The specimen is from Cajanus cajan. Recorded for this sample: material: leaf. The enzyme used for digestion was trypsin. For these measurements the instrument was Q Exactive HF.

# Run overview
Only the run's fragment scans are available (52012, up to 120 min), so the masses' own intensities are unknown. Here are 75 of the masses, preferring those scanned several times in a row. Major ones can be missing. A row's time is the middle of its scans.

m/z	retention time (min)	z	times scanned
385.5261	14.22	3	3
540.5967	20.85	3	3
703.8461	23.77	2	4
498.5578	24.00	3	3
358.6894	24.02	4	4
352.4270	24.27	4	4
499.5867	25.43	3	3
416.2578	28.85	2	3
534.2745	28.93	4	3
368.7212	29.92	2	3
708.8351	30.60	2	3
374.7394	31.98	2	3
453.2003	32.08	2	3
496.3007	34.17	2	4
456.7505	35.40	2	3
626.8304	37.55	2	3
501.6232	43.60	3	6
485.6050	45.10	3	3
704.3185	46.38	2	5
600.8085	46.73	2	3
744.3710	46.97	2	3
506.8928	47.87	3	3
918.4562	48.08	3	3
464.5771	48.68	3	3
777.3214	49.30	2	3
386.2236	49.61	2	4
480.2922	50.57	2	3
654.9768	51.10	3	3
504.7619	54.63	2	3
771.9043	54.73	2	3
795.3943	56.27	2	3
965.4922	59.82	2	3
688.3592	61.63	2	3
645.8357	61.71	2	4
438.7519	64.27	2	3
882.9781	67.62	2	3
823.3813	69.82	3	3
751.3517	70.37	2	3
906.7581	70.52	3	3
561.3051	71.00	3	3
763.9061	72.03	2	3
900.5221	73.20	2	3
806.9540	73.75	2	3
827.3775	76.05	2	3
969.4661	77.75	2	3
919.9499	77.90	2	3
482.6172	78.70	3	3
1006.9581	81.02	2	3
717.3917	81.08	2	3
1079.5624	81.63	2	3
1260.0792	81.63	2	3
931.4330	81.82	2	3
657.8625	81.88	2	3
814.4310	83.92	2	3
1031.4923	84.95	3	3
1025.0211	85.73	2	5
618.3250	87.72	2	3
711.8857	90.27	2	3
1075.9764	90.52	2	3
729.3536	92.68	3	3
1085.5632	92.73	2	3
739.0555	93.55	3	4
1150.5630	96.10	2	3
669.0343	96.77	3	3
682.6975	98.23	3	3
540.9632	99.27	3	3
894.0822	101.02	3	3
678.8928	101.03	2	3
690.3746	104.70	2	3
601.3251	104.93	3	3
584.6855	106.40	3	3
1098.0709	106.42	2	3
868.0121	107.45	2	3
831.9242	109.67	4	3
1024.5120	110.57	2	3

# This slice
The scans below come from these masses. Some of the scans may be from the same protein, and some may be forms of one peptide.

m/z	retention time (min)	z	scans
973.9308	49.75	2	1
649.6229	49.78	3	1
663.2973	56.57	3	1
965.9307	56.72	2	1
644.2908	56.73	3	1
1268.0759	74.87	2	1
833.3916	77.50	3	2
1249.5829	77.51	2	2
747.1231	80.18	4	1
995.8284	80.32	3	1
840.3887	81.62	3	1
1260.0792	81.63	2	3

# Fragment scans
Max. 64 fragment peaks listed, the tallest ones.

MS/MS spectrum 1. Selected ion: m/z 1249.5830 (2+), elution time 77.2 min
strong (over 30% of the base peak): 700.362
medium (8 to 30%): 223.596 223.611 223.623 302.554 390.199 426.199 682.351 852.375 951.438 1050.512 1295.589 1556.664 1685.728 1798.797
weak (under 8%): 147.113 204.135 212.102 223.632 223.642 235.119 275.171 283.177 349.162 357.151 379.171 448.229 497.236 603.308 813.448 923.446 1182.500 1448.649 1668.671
Candidates, best first:
* NNAGFPHNVVFDEDEIPGGVDAGK (0.99)
Protein: Plastocyanin (KK1_019397, A0A151TCL1)
Peak identities: y1 (147.11) | y2 (204.14) | internal-PGG (212.10) | internal-PH (235.12) | y3 (275.17) | internal-PHN (349.16) | b4 (357.15) | y4 (390.20) | internal-PGGVD (426.20) | internal-PHNV (448.23) | internal-PGGVDA (497.24) | y7 (603.31) | y8-H2O (682.35) | y8 (700.36) | y9 (813.45) | b8 (852.38) | a9 (923.45) | b9 (951.44) | b10 (1050.51) | b12-NH3 (1295.59) | y14 (1448.65) | b14 (1556.66) | b15-NH3 (1668.67) | b15 (1685.73) | b16 (1798.80)

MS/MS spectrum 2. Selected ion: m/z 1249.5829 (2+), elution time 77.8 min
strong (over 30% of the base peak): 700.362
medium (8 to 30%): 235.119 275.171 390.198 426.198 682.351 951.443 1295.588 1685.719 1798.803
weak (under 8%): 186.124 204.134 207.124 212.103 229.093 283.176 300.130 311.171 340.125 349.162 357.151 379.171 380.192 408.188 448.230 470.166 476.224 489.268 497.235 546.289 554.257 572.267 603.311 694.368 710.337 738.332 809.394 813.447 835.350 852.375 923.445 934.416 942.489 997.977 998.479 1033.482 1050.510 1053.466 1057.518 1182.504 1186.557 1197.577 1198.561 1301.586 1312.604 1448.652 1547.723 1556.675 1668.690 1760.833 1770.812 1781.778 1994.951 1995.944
Same precursor as scan 1. Recurring here: scan 1's b16, y2, y3, y4, y7, y8, y9 and y14.
Candidates, best first:
* NNAGFPHNVVFDEDEIPGGVDAGK (0.99)
Protein: Plastocyanin (KK1_019397, A0A151TCL1)
Peak identities: y2-H2O (186.12) | y2 (204.13) | internal-PH-CO (207.12) | internal-PGG (212.10) | b2 (229.09) | internal-PH (235.12) | y3 (275.17) | b3 (300.13) | internal-PGGV (311.17) | b4-NH3 (340.13) | internal-PHN (349.16) | b4 (357.15) | y4 (390.20) | internal-PGGVD (426.20) | internal-PHNV (448.23) | y5 (489.27) | internal-PGGVDA (497.24) | y6 (546.29) | y7 (603.31) | y8-H2O (682.35) | internal-PHNVVF (694.37) | y8 (700.36) | a7 (710.34) | b7 (738.33) | y9 (813.45) | b8-NH3 (835.35) | b8 (852.38) | a9 (923.45) | b9-NH3 (934.42) | y10 (942.49) | b9 (951.44) | y19(2+) (997.98) | y19(2+) 13C (998.48) | b10-NH3 (1033.48) | b10 (1050.51) | y11 (1057.52) | y12 (1186.56) | b11 (1197.58) | b12-NH3 (1295.59) | y13 (1301.59) | b12 (1312.60) | y14 (1448.65) | y15 (1547.72) | b14 (1556.68) | b15-NH3 (1668.69) | b15 (1685.72) | y17 (1760.83) | a16 (1770.81) | b16-NH3 (1781.78) | b16 (1798.80) | y19 (1994.95) | y19 13C (1995.94)

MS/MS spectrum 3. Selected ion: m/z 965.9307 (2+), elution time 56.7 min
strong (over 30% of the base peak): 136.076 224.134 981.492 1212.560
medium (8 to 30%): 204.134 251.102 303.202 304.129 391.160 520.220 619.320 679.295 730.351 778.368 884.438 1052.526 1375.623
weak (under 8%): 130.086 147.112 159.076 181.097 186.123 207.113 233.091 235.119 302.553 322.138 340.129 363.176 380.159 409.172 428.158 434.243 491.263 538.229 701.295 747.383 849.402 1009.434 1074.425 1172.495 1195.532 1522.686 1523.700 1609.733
Candidates, best first:
* GTYSFYC[Carbamidomethyl]APHQGAGMVGK (0.99)
Protein: Plastocyanin (KK1_019397, A0A151TCL1)
Peak identities: y1-NH3 (130.09) | immonium Y (136.08) | y1 (147.11) | b2 (159.08) | y2-H2O (186.12) | y2 (204.13) | internal-YS-H2O (233.09) | internal-PH (235.12) | internal-YS (251.10) | y3 (303.20) | b3-H2O (304.13) | b3 (322.14) | internal-PHQ (363.18) | b4-H2O (391.16) | b4 (409.17) | y4 (434.24) | y5 (491.26) | b5-H2O (538.23) | y7 (619.32) | b6-H2O (701.30) | y8-NH3 (730.35) | y8 (747.38) | y9 (884.44) | y10 (981.49) | y11 (1052.53) | y12-NH3 (1195.53) | y12 (1212.56) | y13 (1375.62) | y14 (1522.69) | y14 13C (1523.70) | y15 (1609.73)

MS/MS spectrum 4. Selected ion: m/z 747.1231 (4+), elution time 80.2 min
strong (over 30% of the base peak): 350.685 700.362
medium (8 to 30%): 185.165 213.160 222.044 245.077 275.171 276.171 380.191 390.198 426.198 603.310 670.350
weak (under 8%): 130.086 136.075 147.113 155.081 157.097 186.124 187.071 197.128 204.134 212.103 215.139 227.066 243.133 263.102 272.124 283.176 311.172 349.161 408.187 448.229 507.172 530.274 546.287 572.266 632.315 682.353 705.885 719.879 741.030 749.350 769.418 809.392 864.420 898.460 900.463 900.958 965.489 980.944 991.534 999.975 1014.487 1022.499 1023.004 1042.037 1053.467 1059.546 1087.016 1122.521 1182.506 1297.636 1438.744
Against scan 1, the neutral mass is about 487.31 Da heavier. The peaks in common include scan 1's y1, y2, y3, y4, y7 and y8.
Candidates, best first:
* IVFKNNAGFPHNVVFDEDEIPGGVDAGK (0.99)
Protein: Plastocyanin (KK1_019397, A0A151TCL1)
Peak identities: y1-NH3 (130.09) | y1 (147.11) | internal-PG (155.08) | internal-GV (157.10) | a2 (185.17) | y2-H2O (186.12) | internal-DA (187.07) | y2 (204.13) | internal-PGG (212.10) | b2 (213.16) | internal-EI-CO (215.14) | internal-DE-H2O (227.07) | internal-EI (243.13) | internal-DE (245.08) | internal-FD (263.10) | internal-GVD (272.12) | y3 (275.17) | internal-FK (276.17) | internal-PGGV (311.17) | internal-PHN (349.16) | y8(2+) (350.69) | y4 (390.20) | internal-PGGVD (426.20) | internal-PHNV (448.23) | internal-FDED (507.17) | y6 (546.29) | y7 (603.31) | b12(2+) (670.35) | y8-H2O (682.35) | y8 (700.36) | b13(2+) (719.88) | b14(2+) (769.42) | b16(2+) (900.46) | b16(2+) 13C (900.96) | b9 (991.53) | b18(2+) (1022.50) | b18(2+) 13C (1023.00) | b19(2+) (1087.02)

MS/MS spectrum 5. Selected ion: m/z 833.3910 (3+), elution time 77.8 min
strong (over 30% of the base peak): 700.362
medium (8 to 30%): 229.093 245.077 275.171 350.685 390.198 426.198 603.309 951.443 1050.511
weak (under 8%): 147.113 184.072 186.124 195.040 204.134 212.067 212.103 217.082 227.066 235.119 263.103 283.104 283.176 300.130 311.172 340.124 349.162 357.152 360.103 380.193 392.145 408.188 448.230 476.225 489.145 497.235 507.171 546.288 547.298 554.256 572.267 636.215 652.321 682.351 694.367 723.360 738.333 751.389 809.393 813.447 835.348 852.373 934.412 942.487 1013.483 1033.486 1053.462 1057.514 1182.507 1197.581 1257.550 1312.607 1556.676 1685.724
Same neutral mass as scan 2, at another charge and at about the same time. Shared peaks include scan 2's y3, y4, y6, y7, y8, y9, y10 and y11.
Candidates, best first:
* NNAGFPHNVVFDEDEIPGGVDAGK (0.99)
Protein: Plastocyanin (KK1_019397, A0A151TCL1)
Peak identities: y1 (147.11) | y2-H2O (186.12) | y2 (204.13) | b2-NH3 (212.07) | internal-PGG (212.10) | internal-DE-CO (217.08) | internal-DE-H2O (227.07) | b2 (229.09) | internal-PH (235.12) | internal-DE (245.08) | internal-FD (263.10) | y3 (275.17) | b3-NH3 (283.10) | b3 (300.13) | internal-PGGV (311.17) | b4-NH3 (340.12) | internal-PHN (349.16) | y8(2+) (350.69) | b4 (357.15) | internal-DED (360.10) | y4 (390.20) | internal-FDE (392.15) | internal-PGGVD (426.20) | internal-PHNV (448.23) | b9(2+) (476.23) | internal-DEDE (489.15) | internal-PGGVDA (497.24) | internal-FDED (507.17) | y6 (546.29) | internal-PHNVV (547.30) | y7 (603.31) | y8-H2O (682.35) | internal-PHNVVF (694.37) | y8 (700.36) | b7 (738.33) | y9 (813.45) | b8-NH3 (835.35) | b8 (852.37) | b9-NH3 (934.41) | y10 (942.49) | b9 (951.44) | b10-NH3 (1033.49) | b10 (1050.51) | y11 (1057.51) | b11 (1197.58) | b12 (1312.61) | b14 (1556.68) | b15 (1685.72)

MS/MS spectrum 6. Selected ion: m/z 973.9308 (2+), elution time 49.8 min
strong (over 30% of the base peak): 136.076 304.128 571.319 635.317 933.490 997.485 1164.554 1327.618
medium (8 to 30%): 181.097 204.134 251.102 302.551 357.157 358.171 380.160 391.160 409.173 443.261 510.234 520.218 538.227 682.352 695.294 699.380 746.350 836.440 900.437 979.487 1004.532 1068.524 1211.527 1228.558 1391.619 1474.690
Compared with scan 3, this peptide measures about 16.00 Da heavier. Shared peaks include scan 3's b4 and y2. Moved by the same mass: scan 3's y7 to 635.32, y9 to 900.44, y10 to 997.49, y11 to 1068.52, y12 to 1228.56.
Candidates, best first:
* GTYSFYC[Carbamidomethyl]APHQGAGM[Oxidation]VGK (0.90)
Protein: Plastocyanin (KK1_019397, A0A151TCL1)
Peak identities: immonium Y (136.08) | y2 (204.13) | internal-YS (251.10) | b3-H2O (304.13) | b4-H2O (391.16) | b4 (409.17) | y5-CH4SO (443.26) | b5-H2O (538.23) | y7-CH4SO (571.32) | y7 (635.32) | y8-CH4SO (699.38) | y8-NH3 (746.35) | y9-CH4SO (836.44) | y9 (900.44) | y10-CH4SO (933.49) | y10 (997.49) | y11-CH4SO (1004.53) | y11 (1068.52) | y12-CH4SO (1164.55) | y12-NH3 (1211.53) | y12 (1228.56) | y13-CH4SO (1327.62) | y13 (1391.62) | y14-CH4SO (1474.69)

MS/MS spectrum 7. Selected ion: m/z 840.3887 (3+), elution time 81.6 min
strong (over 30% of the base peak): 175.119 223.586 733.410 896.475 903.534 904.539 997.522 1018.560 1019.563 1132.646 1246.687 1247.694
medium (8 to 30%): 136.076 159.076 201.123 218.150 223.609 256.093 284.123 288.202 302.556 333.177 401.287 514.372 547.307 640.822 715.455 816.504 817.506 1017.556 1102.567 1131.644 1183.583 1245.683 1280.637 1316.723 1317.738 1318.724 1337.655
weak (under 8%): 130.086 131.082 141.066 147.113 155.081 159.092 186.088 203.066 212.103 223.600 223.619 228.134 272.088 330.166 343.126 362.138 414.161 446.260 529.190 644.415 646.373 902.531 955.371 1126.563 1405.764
Candidates, best first:
* ISMSEEDYLNGPGETYSVTLDAK (0.99)
Protein: Plastocyanin (KK1_019397, A0A151TCL1)
Peak identities: y1-NH3 (130.09) | immonium Y (136.08) | y1 (147.11) | b2 (201.12) | internal-GPG (212.10) | y2 (218.15) | internal-PGE (284.12) | internal-TLD (330.17) | y3 (333.18) | y4 (446.26) | y5 (547.31) | y12(2+) (640.82) | y6 (646.37) | y7 (733.41) | y8 (896.48) | b8 (955.37) | y9 (997.52) | y10 (1126.56) | y11 (1183.58) | y12 (1280.64) | y13 (1337.66)

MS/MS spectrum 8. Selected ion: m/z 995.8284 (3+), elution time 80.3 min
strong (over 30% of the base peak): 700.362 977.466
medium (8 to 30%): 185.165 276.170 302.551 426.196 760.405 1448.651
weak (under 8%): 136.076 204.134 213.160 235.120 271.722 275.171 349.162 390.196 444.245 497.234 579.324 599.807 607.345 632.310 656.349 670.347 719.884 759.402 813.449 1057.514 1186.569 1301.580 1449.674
Same neutral mass as scan 4, in a different charge state and at about the same time. The peaks in common include scan 4's b2, b12(2+), b13(2+), y2, y3, y4 and y8.
Candidates, best first:
* IVFKNNAGFPHNVVFDEDEIPGGVDAGK (0.90)
Protein: Plastocyanin (KK1_019397, A0A151TCL1)
Peak identities: a2 (185.17) | y2 (204.13) | b2 (213.16) | internal-PH (235.12) | y3 (275.17) | internal-FK (276.17) | internal-PHN (349.16) | y4 (390.20) | internal-PGGVD (426.20) | internal-PGGVDA (497.23) | b12(2+) (670.35) | y8 (700.36) | b13(2+) (719.88) | b14-H2O(2+) (760.41) | y9 (813.45) | y11 (1057.51) | y13 (1301.58) | y14 (1448.65)

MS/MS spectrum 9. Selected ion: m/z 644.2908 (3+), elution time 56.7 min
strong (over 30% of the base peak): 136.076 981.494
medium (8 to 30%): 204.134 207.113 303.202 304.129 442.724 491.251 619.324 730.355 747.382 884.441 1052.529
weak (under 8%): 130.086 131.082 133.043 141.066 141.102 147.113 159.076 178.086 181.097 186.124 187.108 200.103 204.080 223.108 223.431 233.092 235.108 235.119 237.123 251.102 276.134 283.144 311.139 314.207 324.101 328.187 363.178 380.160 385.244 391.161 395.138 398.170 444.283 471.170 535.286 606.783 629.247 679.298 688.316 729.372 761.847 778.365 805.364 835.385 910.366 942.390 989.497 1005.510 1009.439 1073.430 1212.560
Same neutral mass as scan 3, in a different charge state and at about the same time. Recurring here: that scan's y2, y3, y7, y8, y9, y10, y11 and y12.
Candidates, best first:
* GTYSFYC[Carbamidomethyl]APHQGAGMVGK (0.99)
Protein: Plastocyanin (KK1_019397, A0A151TCL1)
Peak identities: y1-NH3 (130.09) | a2 (131.08) | immonium C(cam) (133.04) | immonium Y (136.08) | b2-H2O (141.07) | y1 (147.11) | b2 (159.08) | y2-H2O (186.12) | y2-NH3 (187.11) | y2 (204.13) | internal-SF-CO (207.11) | internal-YS-CO (223.11) | internal-YS-H2O (233.09) | internal-SF (235.11) | internal-PH (235.12) | internal-YS (251.10) | internal-FY-CO (283.14) | y3 (303.20) | b3-H2O (304.13) | internal-FY (311.14) | internal-YC[Carbamidomethyl] (324.10) | internal-PHQ (363.18) | internal-YSF-H2O (380.16) | b4-H2O (391.16) | internal-YC[Carbamidomethyl]A (395.14) | internal-YSF (398.17) | y9(2+) (442.72) | internal-FYC[Carbamidomethyl] (471.17) | y10(2+) (491.25) | y12(2+) (606.78) | y7 (619.32) | y13(2+) (688.32) | y8-NH3 (730.36) | y8 (747.38) | y14(2+) (761.85) | y15(2+) (805.36) | y9 (884.44) | y10 (981.49) | y11 (1052.53) | y12 (1212.56)

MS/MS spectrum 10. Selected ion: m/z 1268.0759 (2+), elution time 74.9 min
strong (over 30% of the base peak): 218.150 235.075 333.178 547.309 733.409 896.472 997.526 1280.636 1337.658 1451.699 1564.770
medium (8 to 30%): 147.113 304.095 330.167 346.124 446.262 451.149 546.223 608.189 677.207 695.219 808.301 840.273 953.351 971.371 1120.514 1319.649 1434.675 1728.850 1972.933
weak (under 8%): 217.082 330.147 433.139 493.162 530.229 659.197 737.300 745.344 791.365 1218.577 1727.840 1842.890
Against scan 7, this peptide measures about 15.99 Da heavier. Recurring here: that scan's y3, y4, y5, y7, y8, y9, y12 and y13. Shifted by that mass: scan 7's b8 to 971.37.
Candidates, best first:
* ISM[Oxidation]SEEDYLNGPGETYSVTLDAK (0.99)
Protein: Plastocyanin (KK1_019397, A0A151TCL1)
Peak identities: y1 (147.11) | internal-SE (217.08) | y2 (218.15) | internal-SM[Oxidation] (235.08) | b3-H2O (330.15) | internal-TLD (330.17) | y3 (333.18) | internal-SEE (346.12) | y4 (446.26) | internal-SM[Oxidation]SE (451.15) | internal-M[Oxidation]SEE (493.16) | b5-H2O (546.22) | y5 (547.31) | y7 (733.41) | b7 (808.30) | y8 (896.47) | b8-H2O (953.35) | b8 (971.37) | y9 (997.53) | y12 (1280.64) | y13-H2O (1319.65) | y13 (1337.66) | y14-NH3 (1434.68) | y14 (1451.70) | y15 (1564.77) | y16 (1727.84) | y16 13C (1728.85) | y17 (1842.89)

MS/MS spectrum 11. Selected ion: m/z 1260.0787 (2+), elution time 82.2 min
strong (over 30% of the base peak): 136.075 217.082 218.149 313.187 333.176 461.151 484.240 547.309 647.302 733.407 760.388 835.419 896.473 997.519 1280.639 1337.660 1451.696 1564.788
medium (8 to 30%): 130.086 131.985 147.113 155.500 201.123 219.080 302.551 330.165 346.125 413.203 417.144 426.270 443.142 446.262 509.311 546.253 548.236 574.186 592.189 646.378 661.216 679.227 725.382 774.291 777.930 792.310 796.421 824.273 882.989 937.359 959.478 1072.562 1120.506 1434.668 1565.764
The same neutral mass as scan 7, at another charge. Shared peaks include scan 7's y4, y5, y6, y7, y8, y9, y12 and y13.
Candidates, best first:
* ISMSEEDYLNGPGETYSVTLDAK (0.99)
Protein: Plastocyanin (KK1_019397, A0A151TCL1)
Peak identities: y1-NH3 (130.09) | immonium Y (136.08) | y1 (147.11) | b2 (201.12) | internal-SE (217.08) | y2 (218.15) | internal-SM (219.08) | internal-TLD (330.17) | y3 (333.18) | internal-SEE (346.13) | y4 (446.26) | internal-SEED (461.15) | y5 (547.31) | b5 (548.24) | y6 (646.38) | y7 (733.41) | b7-H2O (774.29) | b7 (792.31) | y8 (896.47) | b8-H2O (937.36) | y9 (997.52) | y12 (1280.64) | y13 (1337.66) | y14-NH3 (1434.67) | y14 (1451.70) | y15 (1564.79)

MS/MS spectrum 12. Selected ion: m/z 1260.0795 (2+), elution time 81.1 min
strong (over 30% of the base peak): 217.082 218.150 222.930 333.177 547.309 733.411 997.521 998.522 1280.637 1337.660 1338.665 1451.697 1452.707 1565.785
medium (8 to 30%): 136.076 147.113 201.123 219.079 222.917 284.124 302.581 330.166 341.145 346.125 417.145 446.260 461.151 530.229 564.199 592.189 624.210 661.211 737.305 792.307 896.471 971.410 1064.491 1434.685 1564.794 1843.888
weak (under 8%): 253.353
Same neutral mass as scan 7, at another charge. Shared peaks include scan 7's y3, y4, y5, y7, y8, y9, y12 and y13.
Candidates, best first:
* ISMSEEDYLNGPGETYSVTLDAK (0.99)
Protein: Plastocyanin (KK1_019397, A0A151TCL1)
Peak identities: immonium Y (136.08) | y1 (147.11) | b2 (201.12) | internal-SE (217.08) | y2 (218.15) | internal-SM (219.08) | internal-PGE (284.12) | internal-TLD (330.17) | y3 (333.18) | internal-GPGE (341.15) | internal-SEE (346.13) | y4 (446.26) | internal-SEED (461.15) | b5-H2O (530.23) | y5 (547.31) | y7 (733.41) | b7 (792.31) | y8 (896.47) | y9 (997.52) | y9 13C (998.52) | y12 (1280.64) | y13 (1337.66) | y13 13C (1338.67) | y14-NH3 (1434.69) | y14 (1451.70) | y15 (1564.79)

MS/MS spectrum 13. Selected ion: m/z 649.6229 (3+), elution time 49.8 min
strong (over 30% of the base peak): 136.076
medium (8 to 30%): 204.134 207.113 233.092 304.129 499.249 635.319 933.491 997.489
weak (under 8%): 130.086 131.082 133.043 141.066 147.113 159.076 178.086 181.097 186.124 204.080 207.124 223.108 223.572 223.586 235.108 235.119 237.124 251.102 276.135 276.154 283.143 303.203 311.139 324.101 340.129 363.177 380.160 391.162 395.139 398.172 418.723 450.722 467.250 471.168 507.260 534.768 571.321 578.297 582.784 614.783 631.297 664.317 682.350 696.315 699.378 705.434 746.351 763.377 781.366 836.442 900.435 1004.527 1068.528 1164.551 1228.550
The same neutral mass as scan 6, at another charge and at about the same time. The peaks in common include that scan's y2, y7, y9, y10, y11 and y12.
Candidates, best first:
* GTYSFYC[Carbamidomethyl]APHQGAGM[Oxidation]VGK (0.99)
Protein: Plastocyanin (KK1_019397, A0A151TCL1)
Peak identities: y1-NH3 (130.09) | a2 (131.08) | immonium C(cam) (133.04) | immonium Y (136.08) | b2-H2O (141.07) | y1 (147.11) | b2 (159.08) | y2-H2O (186.12) | y2 (204.13) | internal-SF-CO (207.11) | internal-PH-CO (207.12) | internal-YS-CO (223.11) | internal-YS-H2O (233.09) | internal-SF (235.11) | internal-PH (235.12) | internal-YS (251.10) | internal-FY-CO (283.14) | y3 (303.20) | b3-H2O (304.13) | internal-FY (311.14) | internal-YC[Carbamidomethyl] (324.10) | internal-PHQ (363.18) | internal-YSF-H2O (380.16) | b4-H2O (391.16) | internal-YC[Carbamidomethyl]A (395.14) | internal-YSF (398.17) | y9-CH4SO(2+) (418.72) | y9(2+) (450.72) | y10-CH4SO(2+) (467.25) | internal-FYC[Carbamidomethyl] (471.17) | y10(2+) (499.25) | y5 (507.26) | y11(2+) (534.77) | y7-CH4SO (571.32) | y6 (578.30) | y12-CH4SO(2+) (582.78) | y12(2+) (614.78) | y7 (635.32) | y13-CH4SO(2+) (664.32) | y13(2+) (696.32) | y8-CH4SO (699.38) | y8-NH3 (746.35) | y8 (763.38) | y9-CH4SO (836.44) | y9 (900.44) | y10-CH4SO (933.49) | y10 (997.49) | y11-CH4SO (1004.53) | y11 (1068.53) | y12-CH4SO (1164.55) | y12 (1228.55)

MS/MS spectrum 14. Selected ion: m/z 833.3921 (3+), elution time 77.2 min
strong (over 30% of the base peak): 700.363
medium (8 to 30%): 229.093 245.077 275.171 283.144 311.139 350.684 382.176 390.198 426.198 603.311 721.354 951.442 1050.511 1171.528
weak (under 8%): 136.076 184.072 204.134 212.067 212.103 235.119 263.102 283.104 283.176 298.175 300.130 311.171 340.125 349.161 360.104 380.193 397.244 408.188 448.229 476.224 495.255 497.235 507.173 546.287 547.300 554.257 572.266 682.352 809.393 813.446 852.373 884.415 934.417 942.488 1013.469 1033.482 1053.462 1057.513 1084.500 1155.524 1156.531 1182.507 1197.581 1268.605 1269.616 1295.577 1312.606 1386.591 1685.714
The same neutral mass as scan 1, in a different charge state and at about the same time. The peaks in common include that scan's b10, b15, y2, y3, y4, y7, y8 and y9.
Candidates, best first:
* NNAGFPHNVVFDEDEIPGGVDAGK (0.99)
Protein: Plastocyanin (KK1_019397, A0A151TCL1)
Peak identities: y2 (204.13) | b2-NH3 (212.07) | internal-PGG (212.10) | b2 (229.09) | internal-PH (235.12) | internal-DE (245.08) | internal-FD (263.10) | y3 (275.17) | b3-NH3 (283.10) | b3 (300.13) | internal-PGGV (311.17) | b4-NH3 (340.13) | internal-PHN (349.16) | y8(2+) (350.68) | internal-DED (360.10) | y4 (390.20) | internal-PGGVD (426.20) | internal-PHNV (448.23) | b9(2+) (476.22) | internal-PGGVDA (497.24) | internal-FDED (507.17) | y6 (546.29) | internal-PHNVV (547.30) | y7 (603.31) | y8-H2O (682.35) | y8 (700.36) | y9 (813.45) | b8 (852.37) | b9-NH3 (934.42) | y10 (942.49) | b9 (951.44) | b10-NH3 (1033.48) | b10 (1050.51) | y11 (1057.51) | b11 (1197.58) | b12-NH3 (1295.58) | b12 (1312.61) | b15 (1685.71)

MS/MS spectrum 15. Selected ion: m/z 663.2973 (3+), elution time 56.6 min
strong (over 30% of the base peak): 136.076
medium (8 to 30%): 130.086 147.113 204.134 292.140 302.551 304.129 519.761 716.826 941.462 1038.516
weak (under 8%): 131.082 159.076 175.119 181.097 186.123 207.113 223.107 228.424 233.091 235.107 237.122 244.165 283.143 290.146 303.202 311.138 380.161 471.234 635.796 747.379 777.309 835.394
Candidates, best first:
* GTYSFYC[Carbamidomethyl]APH[Carbamidomethyl]QGAGMVGK (0.40)
* something else (0.60)
Protein: Plastocyanin (KK1_019397, A0A151TCL1), if the peptide is right
Peak identities: y1-NH3 (130.09) | a2 (131.08) | immonium Y (136.08) | y1 (147.11) | b2 (159.08) | y2-H2O (186.12) | y2 (204.13) | internal-SF-CO (207.11) | internal-SF (235.11) | internal-FY-CO (283.14) | internal-PH[Carbamidomethyl] (292.14) | y3 (303.20) | b3-H2O (304.13) | internal-FY (311.14) | y9(2+) (471.23) | y10(2+) (519.76) | y13(2+) (716.83) | y8 (747.38) | y9 (941.46) | y10 (1038.52)

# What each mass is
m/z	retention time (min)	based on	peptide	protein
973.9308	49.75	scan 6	GTYSFYC[Carbamidomethyl]APHQGAGM[Oxidation]VGK	Plastocyanin (A0A151TCL1)
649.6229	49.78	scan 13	GTYSFYC[Carbamidomethyl]APHQGAGM[Oxidation]VGK	Plastocyanin (A0A151TCL1)
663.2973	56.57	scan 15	GTYSFYC[Carbamidomethyl]APH[Carbamidomethyl]QGAGMVGK (only a guess)	Plastocyanin (A0A151TCL1), if the peptide is right
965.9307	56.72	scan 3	GTYSFYC[Carbamidomethyl]APHQGAGMVGK	Plastocyanin (A0A151TCL1)
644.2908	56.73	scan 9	GTYSFYC[Carbamidomethyl]APHQGAGMVGK	Plastocyanin (A0A151TCL1)
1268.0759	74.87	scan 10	ISM[Oxidation]SEEDYLNGPGETYSVTLDAK	Plastocyanin (A0A151TCL1)
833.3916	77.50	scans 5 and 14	NNAGFPHNVVFDEDEIPGGVDAGK	Plastocyanin (A0A151TCL1)
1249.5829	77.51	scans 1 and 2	NNAGFPHNVVFDEDEIPGGVDAGK	Plastocyanin (A0A151TCL1)
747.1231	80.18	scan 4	IVFKNNAGFPHNVVFDEDEIPGGVDAGK	Plastocyanin (A0A151TCL1)
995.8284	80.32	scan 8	IVFKNNAGFPHNVVFDEDEIPGGVDAGK	Plastocyanin (A0A151TCL1)
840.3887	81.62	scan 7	ISMSEEDYLNGPGETYSVTLDAK	Plastocyanin (A0A151TCL1)
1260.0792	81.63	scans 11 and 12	ISMSEEDYLNGPGETYSVTLDAK	Plastocyanin (A0A151TCL1)

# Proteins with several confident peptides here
- Scans 1, 2, 3, 4, 5, 6, 7, 8, 9, 10, 11, 12, 13 and 14: 4 peptides of Plastocyanin (KK1_019397, A0A151TCL1). These scans cover residues 92-160 of its 164 residues. Scan 15 may belong here too.